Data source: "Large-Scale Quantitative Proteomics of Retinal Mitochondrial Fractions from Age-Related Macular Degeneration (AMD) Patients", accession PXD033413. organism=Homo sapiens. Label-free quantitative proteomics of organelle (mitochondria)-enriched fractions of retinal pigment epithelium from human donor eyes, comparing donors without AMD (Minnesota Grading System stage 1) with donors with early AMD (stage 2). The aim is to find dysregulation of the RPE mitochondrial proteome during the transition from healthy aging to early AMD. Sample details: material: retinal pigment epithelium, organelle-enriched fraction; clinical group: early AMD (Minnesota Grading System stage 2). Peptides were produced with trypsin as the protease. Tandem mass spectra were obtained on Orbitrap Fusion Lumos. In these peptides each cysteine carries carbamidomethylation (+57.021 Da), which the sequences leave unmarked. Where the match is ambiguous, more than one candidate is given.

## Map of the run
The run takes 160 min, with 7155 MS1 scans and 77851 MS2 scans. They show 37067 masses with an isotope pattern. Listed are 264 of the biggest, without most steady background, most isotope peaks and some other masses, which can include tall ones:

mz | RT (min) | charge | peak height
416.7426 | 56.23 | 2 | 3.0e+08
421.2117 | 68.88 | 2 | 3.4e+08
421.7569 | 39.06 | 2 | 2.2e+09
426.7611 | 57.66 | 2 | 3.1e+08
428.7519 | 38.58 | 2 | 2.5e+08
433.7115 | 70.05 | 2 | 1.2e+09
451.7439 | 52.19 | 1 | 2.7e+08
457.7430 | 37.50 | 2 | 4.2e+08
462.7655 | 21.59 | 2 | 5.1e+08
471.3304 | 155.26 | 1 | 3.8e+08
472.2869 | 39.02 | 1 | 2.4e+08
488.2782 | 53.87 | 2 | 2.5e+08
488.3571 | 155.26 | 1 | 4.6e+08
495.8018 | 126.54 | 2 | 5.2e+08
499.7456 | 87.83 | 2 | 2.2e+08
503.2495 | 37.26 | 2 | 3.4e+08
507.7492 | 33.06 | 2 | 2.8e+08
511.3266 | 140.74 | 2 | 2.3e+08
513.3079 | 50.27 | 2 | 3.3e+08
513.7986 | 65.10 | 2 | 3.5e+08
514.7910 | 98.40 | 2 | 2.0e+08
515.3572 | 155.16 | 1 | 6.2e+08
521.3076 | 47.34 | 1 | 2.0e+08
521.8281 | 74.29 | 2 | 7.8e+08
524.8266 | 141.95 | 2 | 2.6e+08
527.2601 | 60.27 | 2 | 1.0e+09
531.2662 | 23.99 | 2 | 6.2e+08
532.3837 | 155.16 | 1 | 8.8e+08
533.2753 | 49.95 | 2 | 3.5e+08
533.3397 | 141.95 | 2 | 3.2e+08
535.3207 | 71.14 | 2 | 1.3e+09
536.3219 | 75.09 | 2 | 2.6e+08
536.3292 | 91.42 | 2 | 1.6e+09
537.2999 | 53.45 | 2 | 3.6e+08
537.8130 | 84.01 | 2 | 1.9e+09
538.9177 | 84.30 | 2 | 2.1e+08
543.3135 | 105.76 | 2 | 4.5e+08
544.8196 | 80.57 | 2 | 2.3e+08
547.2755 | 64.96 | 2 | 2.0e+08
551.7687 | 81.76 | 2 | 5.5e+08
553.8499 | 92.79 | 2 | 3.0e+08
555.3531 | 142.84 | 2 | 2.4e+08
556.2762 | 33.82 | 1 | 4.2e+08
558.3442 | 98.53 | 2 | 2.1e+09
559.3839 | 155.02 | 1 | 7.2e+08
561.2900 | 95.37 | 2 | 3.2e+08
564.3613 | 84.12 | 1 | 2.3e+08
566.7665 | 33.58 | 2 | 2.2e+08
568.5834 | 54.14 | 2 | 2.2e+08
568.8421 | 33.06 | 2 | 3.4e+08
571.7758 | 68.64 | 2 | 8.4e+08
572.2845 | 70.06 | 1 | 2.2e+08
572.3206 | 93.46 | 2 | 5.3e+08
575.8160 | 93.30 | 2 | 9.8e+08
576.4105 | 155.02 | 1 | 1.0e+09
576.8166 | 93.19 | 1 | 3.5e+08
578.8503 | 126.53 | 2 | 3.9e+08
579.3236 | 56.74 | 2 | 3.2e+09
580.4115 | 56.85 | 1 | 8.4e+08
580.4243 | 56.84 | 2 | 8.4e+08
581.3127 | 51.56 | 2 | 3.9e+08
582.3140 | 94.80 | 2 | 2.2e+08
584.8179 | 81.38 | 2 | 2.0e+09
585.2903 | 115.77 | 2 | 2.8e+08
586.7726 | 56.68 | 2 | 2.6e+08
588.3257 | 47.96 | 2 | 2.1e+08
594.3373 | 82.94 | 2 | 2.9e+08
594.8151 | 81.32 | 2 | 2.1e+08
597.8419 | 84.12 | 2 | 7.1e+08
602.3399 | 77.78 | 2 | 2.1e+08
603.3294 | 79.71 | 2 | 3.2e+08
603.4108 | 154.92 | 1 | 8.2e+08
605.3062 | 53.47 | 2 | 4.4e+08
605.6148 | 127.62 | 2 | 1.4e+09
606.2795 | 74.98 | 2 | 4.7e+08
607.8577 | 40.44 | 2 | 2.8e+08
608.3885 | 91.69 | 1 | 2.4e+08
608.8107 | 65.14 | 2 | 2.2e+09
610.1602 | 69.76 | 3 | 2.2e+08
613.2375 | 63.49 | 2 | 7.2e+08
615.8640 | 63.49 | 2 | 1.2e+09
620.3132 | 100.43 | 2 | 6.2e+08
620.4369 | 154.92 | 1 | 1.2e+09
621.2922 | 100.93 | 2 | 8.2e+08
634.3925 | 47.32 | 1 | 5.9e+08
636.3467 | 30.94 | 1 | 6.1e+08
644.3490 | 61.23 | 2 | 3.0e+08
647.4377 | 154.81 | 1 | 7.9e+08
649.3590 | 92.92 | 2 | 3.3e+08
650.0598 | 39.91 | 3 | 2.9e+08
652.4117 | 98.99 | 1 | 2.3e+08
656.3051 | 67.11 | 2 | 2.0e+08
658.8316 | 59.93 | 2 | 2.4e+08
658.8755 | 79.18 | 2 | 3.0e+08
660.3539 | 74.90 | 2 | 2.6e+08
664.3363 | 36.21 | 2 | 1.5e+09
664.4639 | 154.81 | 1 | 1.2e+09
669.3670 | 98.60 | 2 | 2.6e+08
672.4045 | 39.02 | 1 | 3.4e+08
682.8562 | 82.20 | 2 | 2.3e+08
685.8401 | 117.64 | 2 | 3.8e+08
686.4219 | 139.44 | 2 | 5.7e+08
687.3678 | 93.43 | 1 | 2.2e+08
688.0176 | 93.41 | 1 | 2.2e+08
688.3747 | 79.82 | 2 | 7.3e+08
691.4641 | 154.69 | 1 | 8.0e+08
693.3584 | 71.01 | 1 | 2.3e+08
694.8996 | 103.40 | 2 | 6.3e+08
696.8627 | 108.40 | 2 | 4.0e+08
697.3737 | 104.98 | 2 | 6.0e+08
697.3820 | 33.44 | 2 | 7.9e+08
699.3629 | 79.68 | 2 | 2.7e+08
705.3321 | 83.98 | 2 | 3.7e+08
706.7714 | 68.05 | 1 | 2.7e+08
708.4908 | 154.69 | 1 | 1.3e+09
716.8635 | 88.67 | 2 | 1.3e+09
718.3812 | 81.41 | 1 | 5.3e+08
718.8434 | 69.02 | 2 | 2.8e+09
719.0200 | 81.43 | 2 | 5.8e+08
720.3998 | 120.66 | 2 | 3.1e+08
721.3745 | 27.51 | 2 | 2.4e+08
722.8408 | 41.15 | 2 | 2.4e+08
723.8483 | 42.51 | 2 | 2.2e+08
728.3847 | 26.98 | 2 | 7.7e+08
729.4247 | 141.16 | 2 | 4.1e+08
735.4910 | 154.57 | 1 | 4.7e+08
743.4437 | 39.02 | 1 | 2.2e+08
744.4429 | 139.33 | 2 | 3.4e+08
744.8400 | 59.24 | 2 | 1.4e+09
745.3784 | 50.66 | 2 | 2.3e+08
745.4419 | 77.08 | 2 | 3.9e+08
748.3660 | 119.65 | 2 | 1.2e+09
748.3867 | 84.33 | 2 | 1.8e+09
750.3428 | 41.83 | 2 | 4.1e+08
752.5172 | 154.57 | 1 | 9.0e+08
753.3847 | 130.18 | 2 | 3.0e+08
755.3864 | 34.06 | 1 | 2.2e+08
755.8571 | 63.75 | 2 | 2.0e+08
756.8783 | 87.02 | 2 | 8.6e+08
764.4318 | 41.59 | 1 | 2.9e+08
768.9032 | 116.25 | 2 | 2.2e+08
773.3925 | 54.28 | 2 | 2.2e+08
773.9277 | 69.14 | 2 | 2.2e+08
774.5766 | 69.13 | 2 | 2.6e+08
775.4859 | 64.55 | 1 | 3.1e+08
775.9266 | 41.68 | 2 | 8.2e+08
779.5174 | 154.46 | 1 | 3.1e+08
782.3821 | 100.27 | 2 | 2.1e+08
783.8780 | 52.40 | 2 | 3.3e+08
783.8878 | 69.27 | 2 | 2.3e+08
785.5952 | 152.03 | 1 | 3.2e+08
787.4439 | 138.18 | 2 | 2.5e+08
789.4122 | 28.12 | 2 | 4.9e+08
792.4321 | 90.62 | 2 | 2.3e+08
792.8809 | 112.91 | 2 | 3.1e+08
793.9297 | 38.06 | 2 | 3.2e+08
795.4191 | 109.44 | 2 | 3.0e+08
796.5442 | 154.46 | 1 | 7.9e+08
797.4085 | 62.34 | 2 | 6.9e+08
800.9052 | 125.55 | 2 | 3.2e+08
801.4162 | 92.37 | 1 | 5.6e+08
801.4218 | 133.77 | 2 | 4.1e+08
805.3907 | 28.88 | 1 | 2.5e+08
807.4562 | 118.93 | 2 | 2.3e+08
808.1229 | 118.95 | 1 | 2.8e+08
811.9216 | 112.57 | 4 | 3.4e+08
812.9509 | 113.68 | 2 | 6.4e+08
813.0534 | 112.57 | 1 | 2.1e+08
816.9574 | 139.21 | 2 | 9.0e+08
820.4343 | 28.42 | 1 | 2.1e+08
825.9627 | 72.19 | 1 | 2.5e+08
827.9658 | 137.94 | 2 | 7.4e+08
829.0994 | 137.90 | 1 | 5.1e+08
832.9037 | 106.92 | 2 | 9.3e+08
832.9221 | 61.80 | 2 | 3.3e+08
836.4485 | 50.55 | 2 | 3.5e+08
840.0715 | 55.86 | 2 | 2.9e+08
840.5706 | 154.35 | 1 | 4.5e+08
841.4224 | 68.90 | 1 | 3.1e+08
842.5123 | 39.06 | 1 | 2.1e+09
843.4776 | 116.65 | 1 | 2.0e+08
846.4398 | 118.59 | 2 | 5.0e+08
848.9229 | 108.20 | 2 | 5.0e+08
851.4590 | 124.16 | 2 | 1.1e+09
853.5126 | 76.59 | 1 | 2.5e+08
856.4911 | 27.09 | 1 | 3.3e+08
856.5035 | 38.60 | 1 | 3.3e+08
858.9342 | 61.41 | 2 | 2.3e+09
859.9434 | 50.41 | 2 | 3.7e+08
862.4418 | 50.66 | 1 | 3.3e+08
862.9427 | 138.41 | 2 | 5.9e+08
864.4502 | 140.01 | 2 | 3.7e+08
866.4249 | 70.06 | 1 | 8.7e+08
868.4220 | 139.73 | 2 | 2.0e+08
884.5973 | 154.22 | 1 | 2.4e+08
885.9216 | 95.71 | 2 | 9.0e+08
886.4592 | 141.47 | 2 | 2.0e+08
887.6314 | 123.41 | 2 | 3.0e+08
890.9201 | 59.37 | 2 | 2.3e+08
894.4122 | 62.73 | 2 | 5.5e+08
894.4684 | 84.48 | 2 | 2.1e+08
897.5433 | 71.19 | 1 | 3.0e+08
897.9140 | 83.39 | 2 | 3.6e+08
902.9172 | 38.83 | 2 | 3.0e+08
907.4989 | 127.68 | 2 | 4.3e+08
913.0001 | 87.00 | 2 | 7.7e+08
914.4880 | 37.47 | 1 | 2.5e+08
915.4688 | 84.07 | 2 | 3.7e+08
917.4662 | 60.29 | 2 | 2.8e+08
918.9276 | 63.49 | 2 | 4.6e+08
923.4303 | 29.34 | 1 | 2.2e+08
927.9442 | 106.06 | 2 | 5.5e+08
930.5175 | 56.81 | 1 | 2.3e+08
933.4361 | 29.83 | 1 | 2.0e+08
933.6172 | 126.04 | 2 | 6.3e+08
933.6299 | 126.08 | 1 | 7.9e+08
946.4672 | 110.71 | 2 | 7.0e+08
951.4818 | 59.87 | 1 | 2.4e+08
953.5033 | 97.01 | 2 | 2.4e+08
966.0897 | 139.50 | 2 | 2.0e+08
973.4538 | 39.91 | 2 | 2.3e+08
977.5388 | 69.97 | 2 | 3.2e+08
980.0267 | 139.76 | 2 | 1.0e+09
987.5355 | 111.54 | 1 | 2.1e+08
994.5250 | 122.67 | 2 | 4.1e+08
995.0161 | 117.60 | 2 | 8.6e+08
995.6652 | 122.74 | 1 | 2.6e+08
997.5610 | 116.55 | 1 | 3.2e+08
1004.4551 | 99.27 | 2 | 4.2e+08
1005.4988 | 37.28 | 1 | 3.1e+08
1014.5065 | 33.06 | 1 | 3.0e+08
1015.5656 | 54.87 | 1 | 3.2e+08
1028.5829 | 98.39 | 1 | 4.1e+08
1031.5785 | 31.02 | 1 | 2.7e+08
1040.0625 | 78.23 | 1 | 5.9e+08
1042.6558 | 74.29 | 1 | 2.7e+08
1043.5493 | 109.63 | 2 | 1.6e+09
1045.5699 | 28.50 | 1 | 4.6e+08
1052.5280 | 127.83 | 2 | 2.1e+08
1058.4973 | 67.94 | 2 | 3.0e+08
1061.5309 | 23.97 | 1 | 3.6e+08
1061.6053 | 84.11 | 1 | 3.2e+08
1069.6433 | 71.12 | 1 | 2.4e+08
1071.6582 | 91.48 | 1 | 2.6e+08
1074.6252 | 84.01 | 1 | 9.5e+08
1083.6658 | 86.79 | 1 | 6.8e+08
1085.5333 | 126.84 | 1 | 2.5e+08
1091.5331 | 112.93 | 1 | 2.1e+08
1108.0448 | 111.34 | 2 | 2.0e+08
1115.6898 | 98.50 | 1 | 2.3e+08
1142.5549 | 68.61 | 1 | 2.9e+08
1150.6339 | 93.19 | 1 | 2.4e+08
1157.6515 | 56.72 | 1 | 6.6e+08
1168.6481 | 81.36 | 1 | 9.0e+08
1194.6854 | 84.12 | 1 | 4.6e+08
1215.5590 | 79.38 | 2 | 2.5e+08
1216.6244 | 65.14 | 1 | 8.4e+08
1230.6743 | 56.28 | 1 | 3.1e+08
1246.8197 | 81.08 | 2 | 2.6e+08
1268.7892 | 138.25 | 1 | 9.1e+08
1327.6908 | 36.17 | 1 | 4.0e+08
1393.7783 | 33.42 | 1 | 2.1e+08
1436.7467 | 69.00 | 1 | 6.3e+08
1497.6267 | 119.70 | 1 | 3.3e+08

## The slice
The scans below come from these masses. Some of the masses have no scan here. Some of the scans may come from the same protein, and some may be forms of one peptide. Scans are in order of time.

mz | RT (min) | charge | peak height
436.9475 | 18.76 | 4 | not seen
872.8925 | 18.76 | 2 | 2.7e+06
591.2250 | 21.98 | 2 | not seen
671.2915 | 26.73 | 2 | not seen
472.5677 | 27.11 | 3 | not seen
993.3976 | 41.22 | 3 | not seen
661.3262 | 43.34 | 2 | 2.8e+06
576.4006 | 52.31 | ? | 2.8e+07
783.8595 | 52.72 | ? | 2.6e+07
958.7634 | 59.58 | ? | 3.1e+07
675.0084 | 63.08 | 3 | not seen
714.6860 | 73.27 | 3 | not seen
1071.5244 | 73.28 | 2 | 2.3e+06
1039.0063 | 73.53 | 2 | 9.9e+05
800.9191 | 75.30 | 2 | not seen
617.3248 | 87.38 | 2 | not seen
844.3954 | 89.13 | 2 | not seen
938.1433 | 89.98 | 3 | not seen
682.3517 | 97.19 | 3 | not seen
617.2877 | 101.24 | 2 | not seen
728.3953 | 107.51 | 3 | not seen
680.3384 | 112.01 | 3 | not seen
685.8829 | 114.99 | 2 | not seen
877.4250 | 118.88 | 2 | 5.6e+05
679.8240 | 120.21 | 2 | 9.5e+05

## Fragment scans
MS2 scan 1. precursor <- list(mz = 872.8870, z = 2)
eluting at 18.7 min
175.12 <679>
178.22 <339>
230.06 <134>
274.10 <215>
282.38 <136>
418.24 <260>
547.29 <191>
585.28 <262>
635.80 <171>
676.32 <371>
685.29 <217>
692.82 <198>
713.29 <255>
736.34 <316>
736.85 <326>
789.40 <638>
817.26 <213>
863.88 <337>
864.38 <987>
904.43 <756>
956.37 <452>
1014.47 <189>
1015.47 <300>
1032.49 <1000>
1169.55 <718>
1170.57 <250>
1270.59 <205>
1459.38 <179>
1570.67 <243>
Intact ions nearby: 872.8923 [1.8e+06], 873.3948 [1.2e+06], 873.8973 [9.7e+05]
Fragment matches:
175.12,y1
418.24,y3
547.29,y4
676.32,y5
789.40,y6
904.43,y7
1032.49,y8
1169.55,y9
585.28,y9(2+)
1270.59,y10
635.80,y10(2+)
692.82,y11(2+)
736.34,y12(2+)
274.10,b3
713.29,b7
956.37,b9
1570.67,b14
1014.47,y8-H2O
1015.47,y8-NH3
685.29,a7
863.88,p-H2O(2+)
864.38,p-NH3(2+)
Proposed peptides:
1) SGESNTHQDIEEKDR	secure, 99%
From: ATP-dependent clpX-like chaperone, mitochondrial (CLPX, O76031)

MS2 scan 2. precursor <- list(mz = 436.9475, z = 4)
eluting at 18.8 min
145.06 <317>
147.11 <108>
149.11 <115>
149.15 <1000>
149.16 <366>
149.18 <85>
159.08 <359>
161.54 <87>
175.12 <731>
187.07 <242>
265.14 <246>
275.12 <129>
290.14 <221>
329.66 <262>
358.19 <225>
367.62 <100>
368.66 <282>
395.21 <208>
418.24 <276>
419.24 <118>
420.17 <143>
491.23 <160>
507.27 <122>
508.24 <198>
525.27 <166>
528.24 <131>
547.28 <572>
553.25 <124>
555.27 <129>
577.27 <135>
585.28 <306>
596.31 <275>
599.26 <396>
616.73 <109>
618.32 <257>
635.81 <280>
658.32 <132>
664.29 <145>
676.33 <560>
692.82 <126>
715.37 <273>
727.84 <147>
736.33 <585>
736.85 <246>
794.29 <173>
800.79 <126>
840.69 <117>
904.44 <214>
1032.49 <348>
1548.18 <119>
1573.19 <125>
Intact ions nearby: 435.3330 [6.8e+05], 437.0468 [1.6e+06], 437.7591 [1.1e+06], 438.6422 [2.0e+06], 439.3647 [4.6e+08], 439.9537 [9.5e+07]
The same neutral mass as scan 1, in a different charge state and at about the same time. Shared peaks include scan 1's y4, y5, y7, y8, y9(2+), y10(2+), y11(2+) and y12(2+).
Fragment matches:
175.12,y1
290.14,y2
418.24,y3
547.28,y4
676.33,y5
395.21,y6(2+)
904.44,y7
1032.49,y8
585.28,y9(2+)
635.81,y10(2+)
692.82,y11(2+)
736.33,y12(2+)
491.23,y12(3+)
553.25,y14(3+)
145.06,b2
265.14,y4-H2O(2+)
658.32,y5-H2O
329.66,y5-H2O(2+)
508.24,y8-NH3(2+)
727.84,y12-NH3(2+)
159.08,int. GE-CO
187.07,int. GE
Proposed peptides:
1) SGESNTHQDIEEKDR	secure, 99%
From: ATP-dependent clpX-like chaperone, mitochondrial (CLPX, O76031)

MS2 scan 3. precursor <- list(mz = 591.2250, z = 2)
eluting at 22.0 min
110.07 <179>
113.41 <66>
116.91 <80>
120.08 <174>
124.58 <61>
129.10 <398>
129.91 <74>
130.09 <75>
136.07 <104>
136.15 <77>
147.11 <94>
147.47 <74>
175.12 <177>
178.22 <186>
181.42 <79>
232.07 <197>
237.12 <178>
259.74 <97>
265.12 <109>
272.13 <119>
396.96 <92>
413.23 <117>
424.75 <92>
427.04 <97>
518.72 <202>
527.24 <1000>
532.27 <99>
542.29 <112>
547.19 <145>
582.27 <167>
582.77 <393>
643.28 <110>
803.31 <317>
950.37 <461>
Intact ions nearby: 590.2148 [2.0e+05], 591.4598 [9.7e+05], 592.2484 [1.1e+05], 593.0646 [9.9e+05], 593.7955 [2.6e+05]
Fragment matches:
175.12,y1
413.23,y3
643.28,y5
803.31,y6
950.37,y7
232.07,b2
547.19,y8-NH3(2+)
110.07,imm H
120.08,imm F
Proposed peptides:
1) ACFCDDHTR	secure, 99%
From: Zinc finger protein 330 (ZNF330, Q9Y3S2)

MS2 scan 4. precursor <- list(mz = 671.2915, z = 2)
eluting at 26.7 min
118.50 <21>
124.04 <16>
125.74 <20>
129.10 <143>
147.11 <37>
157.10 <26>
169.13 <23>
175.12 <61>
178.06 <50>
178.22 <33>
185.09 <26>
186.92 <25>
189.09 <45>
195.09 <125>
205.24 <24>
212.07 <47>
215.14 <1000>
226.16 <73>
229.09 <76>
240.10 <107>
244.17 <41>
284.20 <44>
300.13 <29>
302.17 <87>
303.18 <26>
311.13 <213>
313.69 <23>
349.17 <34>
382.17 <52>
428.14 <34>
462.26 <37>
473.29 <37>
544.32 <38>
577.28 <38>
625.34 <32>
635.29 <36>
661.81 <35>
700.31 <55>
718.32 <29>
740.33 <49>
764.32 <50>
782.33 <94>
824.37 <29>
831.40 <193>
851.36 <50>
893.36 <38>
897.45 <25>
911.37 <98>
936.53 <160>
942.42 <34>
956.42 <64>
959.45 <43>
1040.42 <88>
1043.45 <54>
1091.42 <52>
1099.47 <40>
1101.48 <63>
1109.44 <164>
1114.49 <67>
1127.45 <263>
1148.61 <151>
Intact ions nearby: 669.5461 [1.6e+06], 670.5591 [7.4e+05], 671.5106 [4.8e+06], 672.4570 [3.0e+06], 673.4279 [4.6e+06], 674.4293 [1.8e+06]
Fragment matches:
215.14,y2
302.17,y3
428.14,b5
782.33,b8
911.37,b9
1040.42,b10
1127.45,b11
635.29,b7-H2O
764.32,b8-H2O
893.36,b9-H2O
1109.44,b11-H2O
157.10,int. SP-CO
185.09,int. SP
226.16,int. PK
700.31,int. PKEEES
Proposed peptides:
1) D(-18.01)TDGGPKEEESPV	outside chance, 15%
2) DTD(-18.01)GGPKEEESPV	outside chance, 15%
3) DT(-18.01)DGGPKEEESPV	outside chance, 5%
The doubt is over which residue is modified.
From: Monocarboxylate transporter 1 (SLC16A1, P53985), if the peptide is right

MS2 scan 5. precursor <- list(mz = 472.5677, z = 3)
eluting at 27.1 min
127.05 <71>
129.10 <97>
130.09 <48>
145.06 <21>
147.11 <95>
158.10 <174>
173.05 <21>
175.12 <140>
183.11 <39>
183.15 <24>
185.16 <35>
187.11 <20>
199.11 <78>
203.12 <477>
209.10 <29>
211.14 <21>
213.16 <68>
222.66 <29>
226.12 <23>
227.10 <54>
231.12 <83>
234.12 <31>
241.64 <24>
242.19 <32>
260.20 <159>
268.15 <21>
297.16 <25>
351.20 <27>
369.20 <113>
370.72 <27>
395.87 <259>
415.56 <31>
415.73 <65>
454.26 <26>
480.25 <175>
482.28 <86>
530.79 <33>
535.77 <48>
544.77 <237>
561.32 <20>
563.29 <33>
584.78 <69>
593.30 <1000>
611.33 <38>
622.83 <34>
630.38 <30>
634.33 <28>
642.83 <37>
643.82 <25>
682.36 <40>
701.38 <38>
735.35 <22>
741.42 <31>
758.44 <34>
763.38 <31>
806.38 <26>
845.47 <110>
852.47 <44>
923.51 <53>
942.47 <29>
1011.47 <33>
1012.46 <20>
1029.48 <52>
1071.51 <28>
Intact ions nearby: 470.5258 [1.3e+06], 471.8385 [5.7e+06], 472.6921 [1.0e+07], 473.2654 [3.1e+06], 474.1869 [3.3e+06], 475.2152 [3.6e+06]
Fragment matches: no ion series assigned
Proposed peptides: no reliable match

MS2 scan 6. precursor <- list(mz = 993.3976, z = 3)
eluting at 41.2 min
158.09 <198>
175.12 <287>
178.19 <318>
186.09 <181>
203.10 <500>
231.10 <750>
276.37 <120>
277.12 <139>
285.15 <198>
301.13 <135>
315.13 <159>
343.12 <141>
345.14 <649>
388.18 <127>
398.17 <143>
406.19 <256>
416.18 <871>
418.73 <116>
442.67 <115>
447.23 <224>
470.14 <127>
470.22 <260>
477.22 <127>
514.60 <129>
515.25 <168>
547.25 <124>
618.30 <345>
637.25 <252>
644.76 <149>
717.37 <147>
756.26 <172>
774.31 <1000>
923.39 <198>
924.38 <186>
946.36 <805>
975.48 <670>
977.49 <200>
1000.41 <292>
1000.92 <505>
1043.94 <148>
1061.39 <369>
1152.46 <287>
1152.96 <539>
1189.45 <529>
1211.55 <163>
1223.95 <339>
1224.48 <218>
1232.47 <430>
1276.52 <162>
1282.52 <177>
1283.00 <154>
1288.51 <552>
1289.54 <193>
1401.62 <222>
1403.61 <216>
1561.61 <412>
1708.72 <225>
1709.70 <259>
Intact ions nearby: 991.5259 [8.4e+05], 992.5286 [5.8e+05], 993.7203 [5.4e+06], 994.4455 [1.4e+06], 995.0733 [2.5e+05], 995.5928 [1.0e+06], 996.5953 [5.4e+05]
Fragment matches:
175.12,y1
406.19,y3
477.22,y4
637.25,y5
774.31,y6
946.36,y8
1061.39,y9
1189.45,y10
1288.51,y11
644.76,y11(2+)
1401.62,y12
1561.61,y13
1708.72,y14
923.39,y15(2+)
1000.41,y17(2+)
1043.94,y18(2+)
1152.46,y20(2+)
1232.47,y21(2+)
231.10,b2
345.14,b3
416.18,b4
515.25,b5
158.09,y1-NH3
1223.95,y21-NH3(2+)
398.17,b4-H2O
203.10,a2
388.18,a4
186.09,int. NA
285.15,int. NAV
315.13,int. ENA
1000.92,y17(2+) isotope
1152.96,y20(2+) isotope
Proposed peptides:
1) TENAVCGCSPGHFCIVQDGDHCAACR	secure, 99%
From: Tumor necrosis factor receptor superfamily member 14 (TNFRSF14, Q92956)

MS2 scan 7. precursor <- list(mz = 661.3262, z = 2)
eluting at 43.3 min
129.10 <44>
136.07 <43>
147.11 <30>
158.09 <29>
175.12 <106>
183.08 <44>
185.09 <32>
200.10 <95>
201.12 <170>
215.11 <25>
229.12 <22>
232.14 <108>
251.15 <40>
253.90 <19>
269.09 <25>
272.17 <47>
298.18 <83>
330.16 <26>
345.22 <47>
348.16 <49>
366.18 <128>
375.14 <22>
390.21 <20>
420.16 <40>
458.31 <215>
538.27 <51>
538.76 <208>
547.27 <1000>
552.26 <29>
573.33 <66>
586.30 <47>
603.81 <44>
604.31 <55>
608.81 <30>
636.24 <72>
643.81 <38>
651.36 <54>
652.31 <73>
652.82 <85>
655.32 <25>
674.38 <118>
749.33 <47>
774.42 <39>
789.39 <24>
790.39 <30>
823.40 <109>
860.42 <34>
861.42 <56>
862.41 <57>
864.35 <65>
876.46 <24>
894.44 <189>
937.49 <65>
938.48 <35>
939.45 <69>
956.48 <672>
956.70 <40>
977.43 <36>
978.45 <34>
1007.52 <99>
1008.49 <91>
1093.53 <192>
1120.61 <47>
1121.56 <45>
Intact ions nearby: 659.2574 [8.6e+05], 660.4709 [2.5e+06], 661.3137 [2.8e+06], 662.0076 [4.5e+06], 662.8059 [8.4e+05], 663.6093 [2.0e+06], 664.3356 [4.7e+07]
Fragment matches:
175.12,y1
232.14,y2
345.22,y3
458.31,y4
573.33,y5
674.38,y6
956.48,y9
1093.53,y10
547.27,y10(2+)
603.81,y11(2+)
229.12,b2
366.18,b3
749.33,b7
864.35,b8
977.43,b9
158.09,y1-NH3
215.11,y2-NH3
938.48,y9-H2O
939.45,y9-NH3
538.27,y10-H2O(2+)
538.76,y10-NH3(2+)
348.16,b3-H2O
201.12,a2
652.31,p-H2O(2+)
652.82,p-NH3(2+)
251.15,int. LH
330.16,int. TDL
420.16,int. HD(-18.01)AN
604.31,y11(2+) isotope
Proposed peptides:
1) DLHD(-18.01)ANTDLIGR	probable, 85%
From: Monocarboxylate transporter 1 (SLC16A1, P53985)

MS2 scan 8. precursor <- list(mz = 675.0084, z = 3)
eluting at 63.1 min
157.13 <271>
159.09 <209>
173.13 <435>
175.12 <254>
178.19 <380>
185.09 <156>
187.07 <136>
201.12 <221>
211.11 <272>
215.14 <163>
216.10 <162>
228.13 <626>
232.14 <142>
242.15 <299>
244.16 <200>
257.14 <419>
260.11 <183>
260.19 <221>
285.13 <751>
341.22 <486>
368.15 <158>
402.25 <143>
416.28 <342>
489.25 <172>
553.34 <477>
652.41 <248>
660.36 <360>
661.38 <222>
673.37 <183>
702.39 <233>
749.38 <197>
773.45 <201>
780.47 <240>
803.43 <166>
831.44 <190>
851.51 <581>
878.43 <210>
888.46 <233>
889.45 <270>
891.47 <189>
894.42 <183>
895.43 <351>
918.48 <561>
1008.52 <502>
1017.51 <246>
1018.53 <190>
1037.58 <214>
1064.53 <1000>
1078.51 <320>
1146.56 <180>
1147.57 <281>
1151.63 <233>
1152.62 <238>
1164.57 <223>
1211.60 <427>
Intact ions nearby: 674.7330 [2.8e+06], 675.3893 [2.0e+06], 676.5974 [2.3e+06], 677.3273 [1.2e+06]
Fragment matches:
260.19,y2
416.28,y4
553.34,y5
652.41,y6
780.47,y7
851.51,y8
1037.58,y9
1151.63,y10
228.13,b2
211.11,b2-NH3
159.09,imm W
Proposed peptides:
1) VQQAGEMQNWAQVHGVLK	secure, 99%
From: Rhotekin (RTKN, Q9BST9)

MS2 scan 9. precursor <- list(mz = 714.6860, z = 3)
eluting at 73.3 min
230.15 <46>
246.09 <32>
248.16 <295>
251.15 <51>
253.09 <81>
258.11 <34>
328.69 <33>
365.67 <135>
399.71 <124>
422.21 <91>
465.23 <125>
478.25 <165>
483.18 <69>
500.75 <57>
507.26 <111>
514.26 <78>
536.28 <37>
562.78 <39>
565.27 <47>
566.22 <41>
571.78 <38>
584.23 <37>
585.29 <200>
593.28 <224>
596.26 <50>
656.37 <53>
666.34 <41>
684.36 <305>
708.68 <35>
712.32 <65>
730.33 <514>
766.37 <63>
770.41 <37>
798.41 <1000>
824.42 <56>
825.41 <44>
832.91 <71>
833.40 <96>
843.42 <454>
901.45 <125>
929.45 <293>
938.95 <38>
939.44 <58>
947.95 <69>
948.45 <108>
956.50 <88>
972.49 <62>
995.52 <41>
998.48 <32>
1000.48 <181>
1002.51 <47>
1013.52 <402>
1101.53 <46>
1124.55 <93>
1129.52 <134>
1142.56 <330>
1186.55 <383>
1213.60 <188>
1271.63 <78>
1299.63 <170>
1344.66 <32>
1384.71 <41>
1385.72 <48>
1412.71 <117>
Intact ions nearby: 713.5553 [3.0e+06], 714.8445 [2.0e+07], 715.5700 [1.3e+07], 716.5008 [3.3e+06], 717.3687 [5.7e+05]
Fragment matches:
248.16,y2
478.25,y4
593.28,y5
730.33,y6
365.67,y6(2+)
843.42,y7
422.21,y7(2+)
956.50,y8
1013.52,y9
507.26,y9(2+)
1142.56,y10
571.78,y10(2+)
1213.60,y11
514.26,b4
585.29,b5
684.36,b6
798.41,b7
399.71,b7(2+)
929.45,b8
465.23,b8(2+)
1000.48,b9
500.75,b9(2+)
1129.52,b10
565.27,b10(2+)
1186.55,b11
1299.63,b12
1412.71,b13
832.91,b15(2+)
947.95,b17(2+)
998.48,b18(2+)
230.15,y2-H2O
712.32,y6-H2O
825.41,y7-H2O
995.52,y9-H2O
1124.55,y10-H2O
562.78,y10-H2O(2+)
938.95,b17-H2O(2+)
939.44,b17-NH3(2+)
656.37,a6
770.41,a7
901.45,a8
972.49,a9
1101.53,a10
1271.63,a12
708.68,p-H2O(3+)
246.09,int. NM
251.15,int. IH
253.09,int. HD
258.11,int. AEG
483.18,int. HDTE
833.40,b15(2+) isotope
948.45,b17(2+) isotope
Proposed peptides:
1) ERVEAVNMAEGIIHDTETK	secure, 98%
From: Stress-70 protein, mitochondrial (HSPA9, P38646)

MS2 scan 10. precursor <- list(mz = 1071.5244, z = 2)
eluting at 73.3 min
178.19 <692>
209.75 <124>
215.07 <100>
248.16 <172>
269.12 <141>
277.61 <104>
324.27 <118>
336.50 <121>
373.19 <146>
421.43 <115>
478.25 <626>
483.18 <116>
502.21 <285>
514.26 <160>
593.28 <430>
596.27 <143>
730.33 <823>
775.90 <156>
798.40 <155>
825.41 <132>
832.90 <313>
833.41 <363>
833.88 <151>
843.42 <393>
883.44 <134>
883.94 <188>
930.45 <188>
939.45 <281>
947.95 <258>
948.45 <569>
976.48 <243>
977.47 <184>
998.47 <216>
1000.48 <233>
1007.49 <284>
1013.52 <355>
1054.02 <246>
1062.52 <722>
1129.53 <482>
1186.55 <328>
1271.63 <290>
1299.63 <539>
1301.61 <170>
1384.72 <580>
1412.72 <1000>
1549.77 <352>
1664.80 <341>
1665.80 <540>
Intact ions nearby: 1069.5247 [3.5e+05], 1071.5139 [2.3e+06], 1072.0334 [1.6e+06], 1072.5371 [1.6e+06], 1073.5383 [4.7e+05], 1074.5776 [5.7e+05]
Same neutral mass as scan 9, at another charge and at about the same time. Shared peaks include that scan's b17(2+), b18(2+), y2, y4, y5, y6, y7 and y9.
Fragment matches:
248.16,y2
478.25,y4
593.28,y5
730.33,y6
843.42,y7
1013.52,y9
514.26,b4
798.40,b7
1000.48,b9
1129.53,b10
1186.55,b11
1299.63,b12
1412.72,b13
1549.77,b14
1664.80,b15
832.90,b15(2+)
883.44,b16(2+)
947.95,b17(2+)
998.47,b18(2+)
825.41,y7-H2O
269.12,b2-NH3
939.45,b17-NH3(2+)
1271.63,a12
1384.72,a13
1062.52,p-H2O(2+)
483.18,int. HDTE
883.94,b16(2+) isotope
948.45,b17(2+) isotope
1665.80,b15 isotope
Proposed peptides:
1) ERVEAVNMAEGIIHDTETK	secure, 99%
From: Stress-70 protein, mitochondrial (HSPA9, P38646)

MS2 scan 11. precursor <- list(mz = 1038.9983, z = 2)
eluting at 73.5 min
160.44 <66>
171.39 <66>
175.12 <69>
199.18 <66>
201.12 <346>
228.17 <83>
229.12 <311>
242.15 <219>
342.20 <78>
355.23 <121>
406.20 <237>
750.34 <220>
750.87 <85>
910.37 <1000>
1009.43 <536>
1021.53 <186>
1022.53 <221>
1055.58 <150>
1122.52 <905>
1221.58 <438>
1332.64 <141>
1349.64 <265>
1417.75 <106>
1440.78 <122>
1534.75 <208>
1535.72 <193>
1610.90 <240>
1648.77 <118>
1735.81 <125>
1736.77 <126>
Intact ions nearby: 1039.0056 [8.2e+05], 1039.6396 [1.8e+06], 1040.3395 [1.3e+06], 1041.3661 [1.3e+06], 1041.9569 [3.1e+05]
Fragment matches:
175.12,y1
406.20,y4
750.34,y7
910.37,y8
1009.43,y9
1122.52,y10
1221.58,y11
1349.64,y12
1648.77,y15
1735.81,y16
229.12,b2
342.20,b3
201.12,a2
Proposed peptides:
1) DILSNGQQVLVCSQEGSSR	secure, 99%
From: ATP-dependent (S)-NAD(P)H-hydrate dehydratase (NAXD, Q8IW45)

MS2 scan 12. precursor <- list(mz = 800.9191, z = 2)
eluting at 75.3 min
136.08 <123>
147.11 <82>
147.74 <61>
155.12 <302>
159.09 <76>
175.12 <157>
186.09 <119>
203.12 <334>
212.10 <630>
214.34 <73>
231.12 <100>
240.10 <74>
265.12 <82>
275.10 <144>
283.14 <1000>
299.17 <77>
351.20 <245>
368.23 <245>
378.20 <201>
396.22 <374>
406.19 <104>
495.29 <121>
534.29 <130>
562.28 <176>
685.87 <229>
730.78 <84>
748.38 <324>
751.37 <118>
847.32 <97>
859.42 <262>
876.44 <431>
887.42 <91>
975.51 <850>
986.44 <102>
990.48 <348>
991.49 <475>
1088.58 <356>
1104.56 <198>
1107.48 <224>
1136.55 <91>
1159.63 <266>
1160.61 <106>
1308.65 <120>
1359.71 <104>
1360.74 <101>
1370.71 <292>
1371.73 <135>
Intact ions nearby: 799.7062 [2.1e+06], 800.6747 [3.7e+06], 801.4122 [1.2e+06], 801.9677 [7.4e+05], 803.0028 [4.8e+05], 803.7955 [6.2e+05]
Fragment matches:
147.11,y1
378.20,y4
534.29,y6
748.38,y8
876.44,y9
975.51,y10
1088.58,y11
1159.63,y12
1370.71,y14
685.87,y14(2+)
231.12,b2
859.42,y9-NH3
203.12,a2
283.14,int. PNA
299.17,int. NAI
396.22,int. PNAI
495.29,int. PNAIV
Proposed peptides:
1) VMPNAIVQS(+27.99)VGVSSGK	uncertain, 45%
2) VMPNAIVQSVGVS(+27.99)SGK	outside chance, 20%
3) VMPNAIVQSVGVSS(+27.99)GK	outside chance, 20%
The doubt is over which residue is modified.
From: Apoptosis-inducing factor 1, mitochondrial (AIFM1, O95831)

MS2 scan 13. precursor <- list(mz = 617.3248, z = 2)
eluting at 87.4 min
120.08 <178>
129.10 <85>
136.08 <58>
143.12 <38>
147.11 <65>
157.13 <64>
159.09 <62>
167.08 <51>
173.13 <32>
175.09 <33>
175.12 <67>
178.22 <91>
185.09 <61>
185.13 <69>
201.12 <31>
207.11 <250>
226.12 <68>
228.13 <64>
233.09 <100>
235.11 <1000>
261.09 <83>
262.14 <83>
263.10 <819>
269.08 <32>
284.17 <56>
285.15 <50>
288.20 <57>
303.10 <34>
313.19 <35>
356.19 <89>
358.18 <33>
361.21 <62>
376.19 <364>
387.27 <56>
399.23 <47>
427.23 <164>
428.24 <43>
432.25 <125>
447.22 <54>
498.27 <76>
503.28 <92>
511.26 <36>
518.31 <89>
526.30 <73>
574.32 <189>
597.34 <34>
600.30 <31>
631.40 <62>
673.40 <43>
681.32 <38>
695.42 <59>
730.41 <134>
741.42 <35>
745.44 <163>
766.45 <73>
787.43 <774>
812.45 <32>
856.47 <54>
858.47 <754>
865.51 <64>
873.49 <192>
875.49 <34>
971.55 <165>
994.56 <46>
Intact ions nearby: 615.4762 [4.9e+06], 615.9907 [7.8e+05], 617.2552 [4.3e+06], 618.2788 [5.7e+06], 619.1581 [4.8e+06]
Fragment matches:
147.11,y1
262.14,y2
361.21,y3
432.25,y4
503.28,y5
574.32,y6
730.41,y8
787.43,y9
858.47,y10
971.55,y11
263.10,b2
376.19,b3
447.22,b4
129.10,y1-H2O
358.18,b3-H2O
235.11,a2
157.13,int. LA-CO
185.13,int. LA
228.13,int. GVA
285.15,int. AGGV
313.19,int. VAAA
120.08,imm F
Proposed peptides:
1) DFLAGGVAAAVS(+27.99)K	probable, 90%
From: ADP/ATP translocase 1 (SLC25A4, P12235)

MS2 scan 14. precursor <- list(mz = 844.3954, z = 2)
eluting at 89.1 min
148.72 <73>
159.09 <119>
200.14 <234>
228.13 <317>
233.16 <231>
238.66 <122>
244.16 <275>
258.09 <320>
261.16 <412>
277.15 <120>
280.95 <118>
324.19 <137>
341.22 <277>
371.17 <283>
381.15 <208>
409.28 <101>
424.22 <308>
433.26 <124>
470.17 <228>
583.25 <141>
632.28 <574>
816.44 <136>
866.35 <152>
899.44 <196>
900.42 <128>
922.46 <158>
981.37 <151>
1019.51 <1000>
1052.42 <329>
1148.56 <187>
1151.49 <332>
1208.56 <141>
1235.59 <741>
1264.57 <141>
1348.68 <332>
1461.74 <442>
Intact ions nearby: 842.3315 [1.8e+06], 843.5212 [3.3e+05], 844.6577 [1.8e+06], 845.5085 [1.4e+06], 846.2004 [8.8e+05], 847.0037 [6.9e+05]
Fragment matches:
866.35,y7
981.37,y8
1052.42,y9
1151.49,y10
1264.57,y11
261.16,b2
424.22,b3
233.16,a2
Proposed peptides:
1) IFYLVADSEEEMNK	probable, 90%
From: GRB2-associated-binding protein 1 (GAB1, Q13480)
Probably mixed in: QVLLSEPEEAAALYR/2 at m/z 844.94, with b2 228.13, b3 341.22, y8 922.46, y9 1019.51, y11 1235.59, y12 1348.68

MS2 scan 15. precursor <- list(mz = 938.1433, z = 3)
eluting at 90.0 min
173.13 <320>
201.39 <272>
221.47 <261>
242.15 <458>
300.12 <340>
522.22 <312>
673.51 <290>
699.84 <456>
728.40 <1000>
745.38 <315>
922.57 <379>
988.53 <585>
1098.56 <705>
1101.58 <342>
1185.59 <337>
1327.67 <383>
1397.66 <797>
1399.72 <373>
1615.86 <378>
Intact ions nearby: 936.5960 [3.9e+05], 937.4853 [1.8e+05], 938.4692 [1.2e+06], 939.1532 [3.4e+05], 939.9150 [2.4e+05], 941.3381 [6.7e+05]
Fragment matches:
728.40,y6
1098.56,y10
1185.59,y11
1397.66,y13
242.15,b2
988.53,b9
1101.58,b10
300.12,int. PDS
Proposed peptides:
1) LQPHNLADVLTVNPDSPASDPTVFHK	probable, 90%
From: Non-receptor tyrosine-protein kinase TYK2 (TYK2, P29597)

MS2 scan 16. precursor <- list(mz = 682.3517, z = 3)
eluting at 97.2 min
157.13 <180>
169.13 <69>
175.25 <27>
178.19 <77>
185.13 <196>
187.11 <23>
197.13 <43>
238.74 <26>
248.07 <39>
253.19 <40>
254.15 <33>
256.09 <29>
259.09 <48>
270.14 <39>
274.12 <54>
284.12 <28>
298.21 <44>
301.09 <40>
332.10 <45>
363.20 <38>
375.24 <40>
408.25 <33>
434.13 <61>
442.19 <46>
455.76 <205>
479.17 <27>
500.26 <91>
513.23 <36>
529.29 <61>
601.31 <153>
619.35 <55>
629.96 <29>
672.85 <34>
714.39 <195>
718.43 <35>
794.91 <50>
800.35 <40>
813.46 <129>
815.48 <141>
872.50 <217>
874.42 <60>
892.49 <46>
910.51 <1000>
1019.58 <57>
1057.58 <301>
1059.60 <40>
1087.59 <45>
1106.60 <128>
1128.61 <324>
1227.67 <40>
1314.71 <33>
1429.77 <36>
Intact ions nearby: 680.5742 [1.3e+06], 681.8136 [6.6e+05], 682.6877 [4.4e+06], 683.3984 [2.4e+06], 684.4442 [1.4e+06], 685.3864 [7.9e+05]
Fragment matches:
363.20,y3
500.26,y4
601.31,y5
714.39,y6
813.46,y7
910.51,y8
455.76,y8(2+)
1057.58,y9
529.29,y9(2+)
1128.61,y10
1227.67,y11
1314.71,y12
874.42,y16(2+)
185.13,b2
298.21,b3
892.49,y8-H2O
800.35,b8-H2O
157.13,a2
169.13,int. PV-CO
187.11,int. SV
197.13,int. PV
248.07,int. CS
274.12,int. LC
434.13,int. CSAD
Proposed peptides:
1) LALCSADSVAFPVLTHSTR	secure, 99%
From: GTPase-activating protein and VPS9 domain-containing protein 1 (GAPVD1, Q14C86)

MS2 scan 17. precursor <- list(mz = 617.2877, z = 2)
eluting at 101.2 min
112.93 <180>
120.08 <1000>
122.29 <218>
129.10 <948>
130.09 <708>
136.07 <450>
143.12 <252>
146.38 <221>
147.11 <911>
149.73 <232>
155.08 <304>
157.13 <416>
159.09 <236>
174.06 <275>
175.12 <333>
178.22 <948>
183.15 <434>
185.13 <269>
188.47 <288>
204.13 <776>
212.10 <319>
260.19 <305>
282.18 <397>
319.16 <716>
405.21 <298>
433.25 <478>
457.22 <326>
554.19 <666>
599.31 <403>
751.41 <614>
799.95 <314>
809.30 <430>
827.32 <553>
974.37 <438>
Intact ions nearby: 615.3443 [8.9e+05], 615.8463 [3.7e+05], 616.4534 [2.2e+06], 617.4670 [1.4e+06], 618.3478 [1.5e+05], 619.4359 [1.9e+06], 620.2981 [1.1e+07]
Fragment matches:
147.11,y1
260.19,y2
751.41,y6
174.06,b1
554.19,b5
827.32,b7
974.37,b8
129.10,y1-H2O
130.09,y1-NH3
809.30,b7-H2O
120.08,imm F
159.09,imm W
Proposed peptides:
1) (+42.01)-MGDHAWSFLK	secure, 99%
From: ADP/ATP translocase 1 (SLC25A4, P12235)

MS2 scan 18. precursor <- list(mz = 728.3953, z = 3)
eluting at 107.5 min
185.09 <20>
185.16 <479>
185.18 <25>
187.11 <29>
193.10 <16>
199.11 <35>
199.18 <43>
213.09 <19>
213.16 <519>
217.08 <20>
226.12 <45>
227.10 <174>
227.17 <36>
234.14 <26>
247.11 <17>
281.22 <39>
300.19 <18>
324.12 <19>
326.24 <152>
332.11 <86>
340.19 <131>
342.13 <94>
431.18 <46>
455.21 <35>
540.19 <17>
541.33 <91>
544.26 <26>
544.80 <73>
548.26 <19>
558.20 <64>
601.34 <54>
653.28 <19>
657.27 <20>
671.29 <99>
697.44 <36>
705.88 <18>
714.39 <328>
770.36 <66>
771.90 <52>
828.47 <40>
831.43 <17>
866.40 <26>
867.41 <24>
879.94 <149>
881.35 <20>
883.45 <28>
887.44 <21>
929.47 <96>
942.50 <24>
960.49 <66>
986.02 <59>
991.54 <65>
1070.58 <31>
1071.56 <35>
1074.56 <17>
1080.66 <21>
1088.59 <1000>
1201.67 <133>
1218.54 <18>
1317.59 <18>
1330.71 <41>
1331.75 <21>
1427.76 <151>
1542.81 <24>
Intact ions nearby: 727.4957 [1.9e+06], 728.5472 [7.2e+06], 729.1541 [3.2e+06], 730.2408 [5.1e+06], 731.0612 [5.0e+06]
Fragment matches:
234.14,y2
541.33,y5
697.44,y6
828.47,y7
991.54,y8
1088.59,y9
544.80,y9(2+)
1201.67,y10
601.34,y10(2+)
1330.71,y11
1427.76,y12
714.39,y12(2+)
771.90,y13(2+)
879.94,y15(2+)
929.47,y16(2+)
986.02,y17(2+)
213.16,b2
326.24,b3
1070.58,y9-H2O
1071.56,y9-NH3
185.16,a2
187.11,int. VS
199.11,int. PE-CO
199.18,int. LI-CO
217.08,int. SE
227.10,int. PE
227.17,int. LI
324.12,int. EDP-H2O
332.11,int. SED
340.19,int. PEL
342.13,int. EDP
431.18,int. VSED
455.21,int. DPEL
548.26,int. PYMR
Proposed peptides:
1) VLIVSEDPELPYMRPPLSK	secure, 99%
From: Apoptosis-inducing factor 1, mitochondrial (AIFM1, O95831)

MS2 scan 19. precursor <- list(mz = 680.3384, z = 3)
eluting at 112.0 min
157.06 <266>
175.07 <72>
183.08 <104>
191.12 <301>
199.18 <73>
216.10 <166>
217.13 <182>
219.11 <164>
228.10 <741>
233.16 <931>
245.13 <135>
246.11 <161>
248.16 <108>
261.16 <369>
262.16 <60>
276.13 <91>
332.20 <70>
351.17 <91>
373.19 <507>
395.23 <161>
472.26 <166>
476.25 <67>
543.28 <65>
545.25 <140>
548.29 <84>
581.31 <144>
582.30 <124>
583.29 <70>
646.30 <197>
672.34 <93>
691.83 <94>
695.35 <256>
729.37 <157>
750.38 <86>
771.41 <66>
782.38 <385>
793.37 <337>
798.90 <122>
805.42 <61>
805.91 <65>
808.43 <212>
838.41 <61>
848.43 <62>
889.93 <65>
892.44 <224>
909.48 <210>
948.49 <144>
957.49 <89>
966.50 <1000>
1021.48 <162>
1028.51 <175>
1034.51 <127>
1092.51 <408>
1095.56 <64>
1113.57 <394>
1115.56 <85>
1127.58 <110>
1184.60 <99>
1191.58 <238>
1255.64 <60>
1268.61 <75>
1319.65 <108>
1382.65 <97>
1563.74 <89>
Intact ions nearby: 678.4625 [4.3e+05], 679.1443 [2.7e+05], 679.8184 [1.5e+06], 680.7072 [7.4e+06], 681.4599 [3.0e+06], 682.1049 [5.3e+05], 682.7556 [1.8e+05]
Fragment matches:
351.17,y3
545.25,y5
646.30,y6
793.37,y7
892.44,y8
1021.48,y9
1092.51,y10
1191.58,y11
1319.65,y12
1563.74,y14
782.38,y14(2+)
889.93,y16(2+)
261.16,b2
476.25,b4
848.43,b7
582.30,y6-CH4SO
729.37,y7-CH4SO
1028.51,y10-CH4SO
1127.58,y11-CH4SO
1255.64,y12-CH4SO
750.38,y14-CH4SO(2+)
233.16,a2
373.19,int. QPF
472.26,int. PFQV
672.34,int. PFQVAE
Proposed peptides:
1) FLSQPFQVAEVFTGHM(+15.99)GK	secure, 99%
From: ATP synthase F(1) complex subunit beta, mitochondrial (ATP5F1B, P06576)
Probably mixed in: AFIITINSFGTELSKEDR/3 at m/z 681.02, with b2 219.11, b3 332.20, y9 1034.51, y11 1268.61, y12 1382.65

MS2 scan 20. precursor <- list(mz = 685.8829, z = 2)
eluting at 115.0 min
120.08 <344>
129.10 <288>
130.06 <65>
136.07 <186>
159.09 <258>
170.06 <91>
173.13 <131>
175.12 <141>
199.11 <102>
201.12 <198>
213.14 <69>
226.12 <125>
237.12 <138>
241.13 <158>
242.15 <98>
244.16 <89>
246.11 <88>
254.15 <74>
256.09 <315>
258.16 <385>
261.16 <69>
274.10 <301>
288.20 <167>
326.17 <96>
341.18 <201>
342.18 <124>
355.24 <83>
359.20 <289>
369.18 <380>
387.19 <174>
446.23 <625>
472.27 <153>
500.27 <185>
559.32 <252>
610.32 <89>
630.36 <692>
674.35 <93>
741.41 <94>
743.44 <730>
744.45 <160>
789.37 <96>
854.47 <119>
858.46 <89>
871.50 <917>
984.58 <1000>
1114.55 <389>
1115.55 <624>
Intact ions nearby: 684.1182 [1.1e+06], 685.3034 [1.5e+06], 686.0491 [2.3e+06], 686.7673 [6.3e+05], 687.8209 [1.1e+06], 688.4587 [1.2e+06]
Fragment matches:
175.12,y1
359.20,y3
446.23,y4
559.32,y5
630.36,y6
743.44,y7
871.50,y8
984.58,y9
274.10,b3
387.19,b4
500.27,b5
741.41,b7
342.18,y3-NH3
854.47,y8-NH3
256.09,b3-H2O
369.18,b4-H2O
610.32,b6-H2O
246.11,a3
472.27,a5
173.13,int. IS-CO
201.12,int. IS
242.15,int. LQ
355.24,int. ILQ
Proposed peptides:
1) N(+0.98)GTILQLAISPSR	secure, 99%
From: Engulfment and cell motility protein 2 (ELMO2, Q96JJ3)

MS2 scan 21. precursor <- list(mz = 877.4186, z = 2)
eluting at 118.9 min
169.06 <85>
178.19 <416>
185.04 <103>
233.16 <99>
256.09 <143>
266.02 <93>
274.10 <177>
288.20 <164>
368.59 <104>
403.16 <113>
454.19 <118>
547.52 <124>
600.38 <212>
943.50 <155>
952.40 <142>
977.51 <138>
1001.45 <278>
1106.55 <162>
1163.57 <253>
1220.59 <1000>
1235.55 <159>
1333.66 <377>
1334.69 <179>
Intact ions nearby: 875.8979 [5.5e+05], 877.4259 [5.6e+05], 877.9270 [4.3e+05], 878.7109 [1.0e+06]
Fragment matches:
288.20,y2
600.38,y5
977.51,y8
1106.55,y9
1163.57,y10
1220.59,y11
1333.66,y12
274.10,b3
256.09,b3-H2O
403.16,b4-H2O
Proposed peptides:
1) GDTFLGGEDFDQALLR	secure, 99%
From: Stress-70 protein, mitochondrial (HSPA9, P38646)

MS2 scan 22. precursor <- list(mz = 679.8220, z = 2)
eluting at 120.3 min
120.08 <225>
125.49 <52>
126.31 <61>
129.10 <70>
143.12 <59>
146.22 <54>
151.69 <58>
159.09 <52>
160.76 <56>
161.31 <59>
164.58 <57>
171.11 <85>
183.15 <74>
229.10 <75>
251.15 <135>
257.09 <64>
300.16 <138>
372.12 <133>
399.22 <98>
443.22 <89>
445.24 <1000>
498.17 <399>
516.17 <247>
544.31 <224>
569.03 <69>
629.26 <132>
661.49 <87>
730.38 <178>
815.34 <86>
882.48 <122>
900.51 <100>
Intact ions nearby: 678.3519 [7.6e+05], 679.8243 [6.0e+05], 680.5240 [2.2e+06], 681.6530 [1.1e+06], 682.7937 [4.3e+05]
Fragment matches: no ion series assigned
Proposed peptides: unidentified

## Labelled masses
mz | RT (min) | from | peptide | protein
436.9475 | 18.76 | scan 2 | SGESNTHQDIEEKDR | CLPX
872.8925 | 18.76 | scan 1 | SGESNTHQDIEEKDR | CLPX
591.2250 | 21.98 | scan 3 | ACFCDDHTR | ZNF330
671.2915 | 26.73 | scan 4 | D(-18.01)TDGGPKEEESPV (only a guess) | SLC16A1, if the peptide is right
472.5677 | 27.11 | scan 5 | unknown | -
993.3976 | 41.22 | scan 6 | TENAVCGCSPGHFCIVQDGDHCAACR | TNFRSF14
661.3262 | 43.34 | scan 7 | DLHD(-18.01)ANTDLIGR | SLC16A1
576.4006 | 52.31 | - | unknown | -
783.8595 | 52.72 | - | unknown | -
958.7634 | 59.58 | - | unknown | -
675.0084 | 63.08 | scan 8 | VQQAGEMQNWAQVHGVLK | RTKN
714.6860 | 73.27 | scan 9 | ERVEAVNMAEGIIHDTETK | HSPA9
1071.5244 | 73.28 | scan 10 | ERVEAVNMAEGIIHDTETK | HSPA9
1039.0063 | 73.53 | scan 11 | DILSNGQQVLVCSQEGSSR | NAXD
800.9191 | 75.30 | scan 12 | VMPNAIVQS(+27.99)VGVSSGK (site uncertain) | AIFM1
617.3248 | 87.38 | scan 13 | DFLAGGVAAAVS(+27.99)K | SLC25A4
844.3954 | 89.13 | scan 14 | IFYLVADSEEEMNK | GAB1
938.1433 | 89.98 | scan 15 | LQPHNLADVLTVNPDSPASDPTVFHK | TYK2
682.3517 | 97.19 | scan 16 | LALCSADSVAFPVLTHSTR | GAPVD1
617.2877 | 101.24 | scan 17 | (+42.01)-MGDHAWSFLK | SLC25A4
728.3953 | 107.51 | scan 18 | VLIVSEDPELPYMRPPLSK | AIFM1
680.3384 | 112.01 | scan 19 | FLSQPFQVAEVFTGHM(+15.99)GK | ATP5F1B
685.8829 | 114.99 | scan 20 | N(+0.98)GTILQLAISPSR | ELMO2
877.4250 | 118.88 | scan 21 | GDTFLGGEDFDQALLR | HSPA9
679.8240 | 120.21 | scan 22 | unknown | -

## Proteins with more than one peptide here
- Scans 9, 10 and 21: 2 peptides of Stress-70 protein, mitochondrial (HSPA9, P38646). These scans cover residues 269-284 and 577-595 of its 679 residues.
- Scans 12 and 18: 2 peptides of Apoptosis-inducing factor 1, mitochondrial (AIFM1, O95831). These scans cover residues 159-177 and 363-378 of its 613 residues.
- Scans 13 and 17: 2 peptides of ADP/ATP translocase 1 (SLC25A4, P12235). These scans cover residues 1-23 of its 298 residues.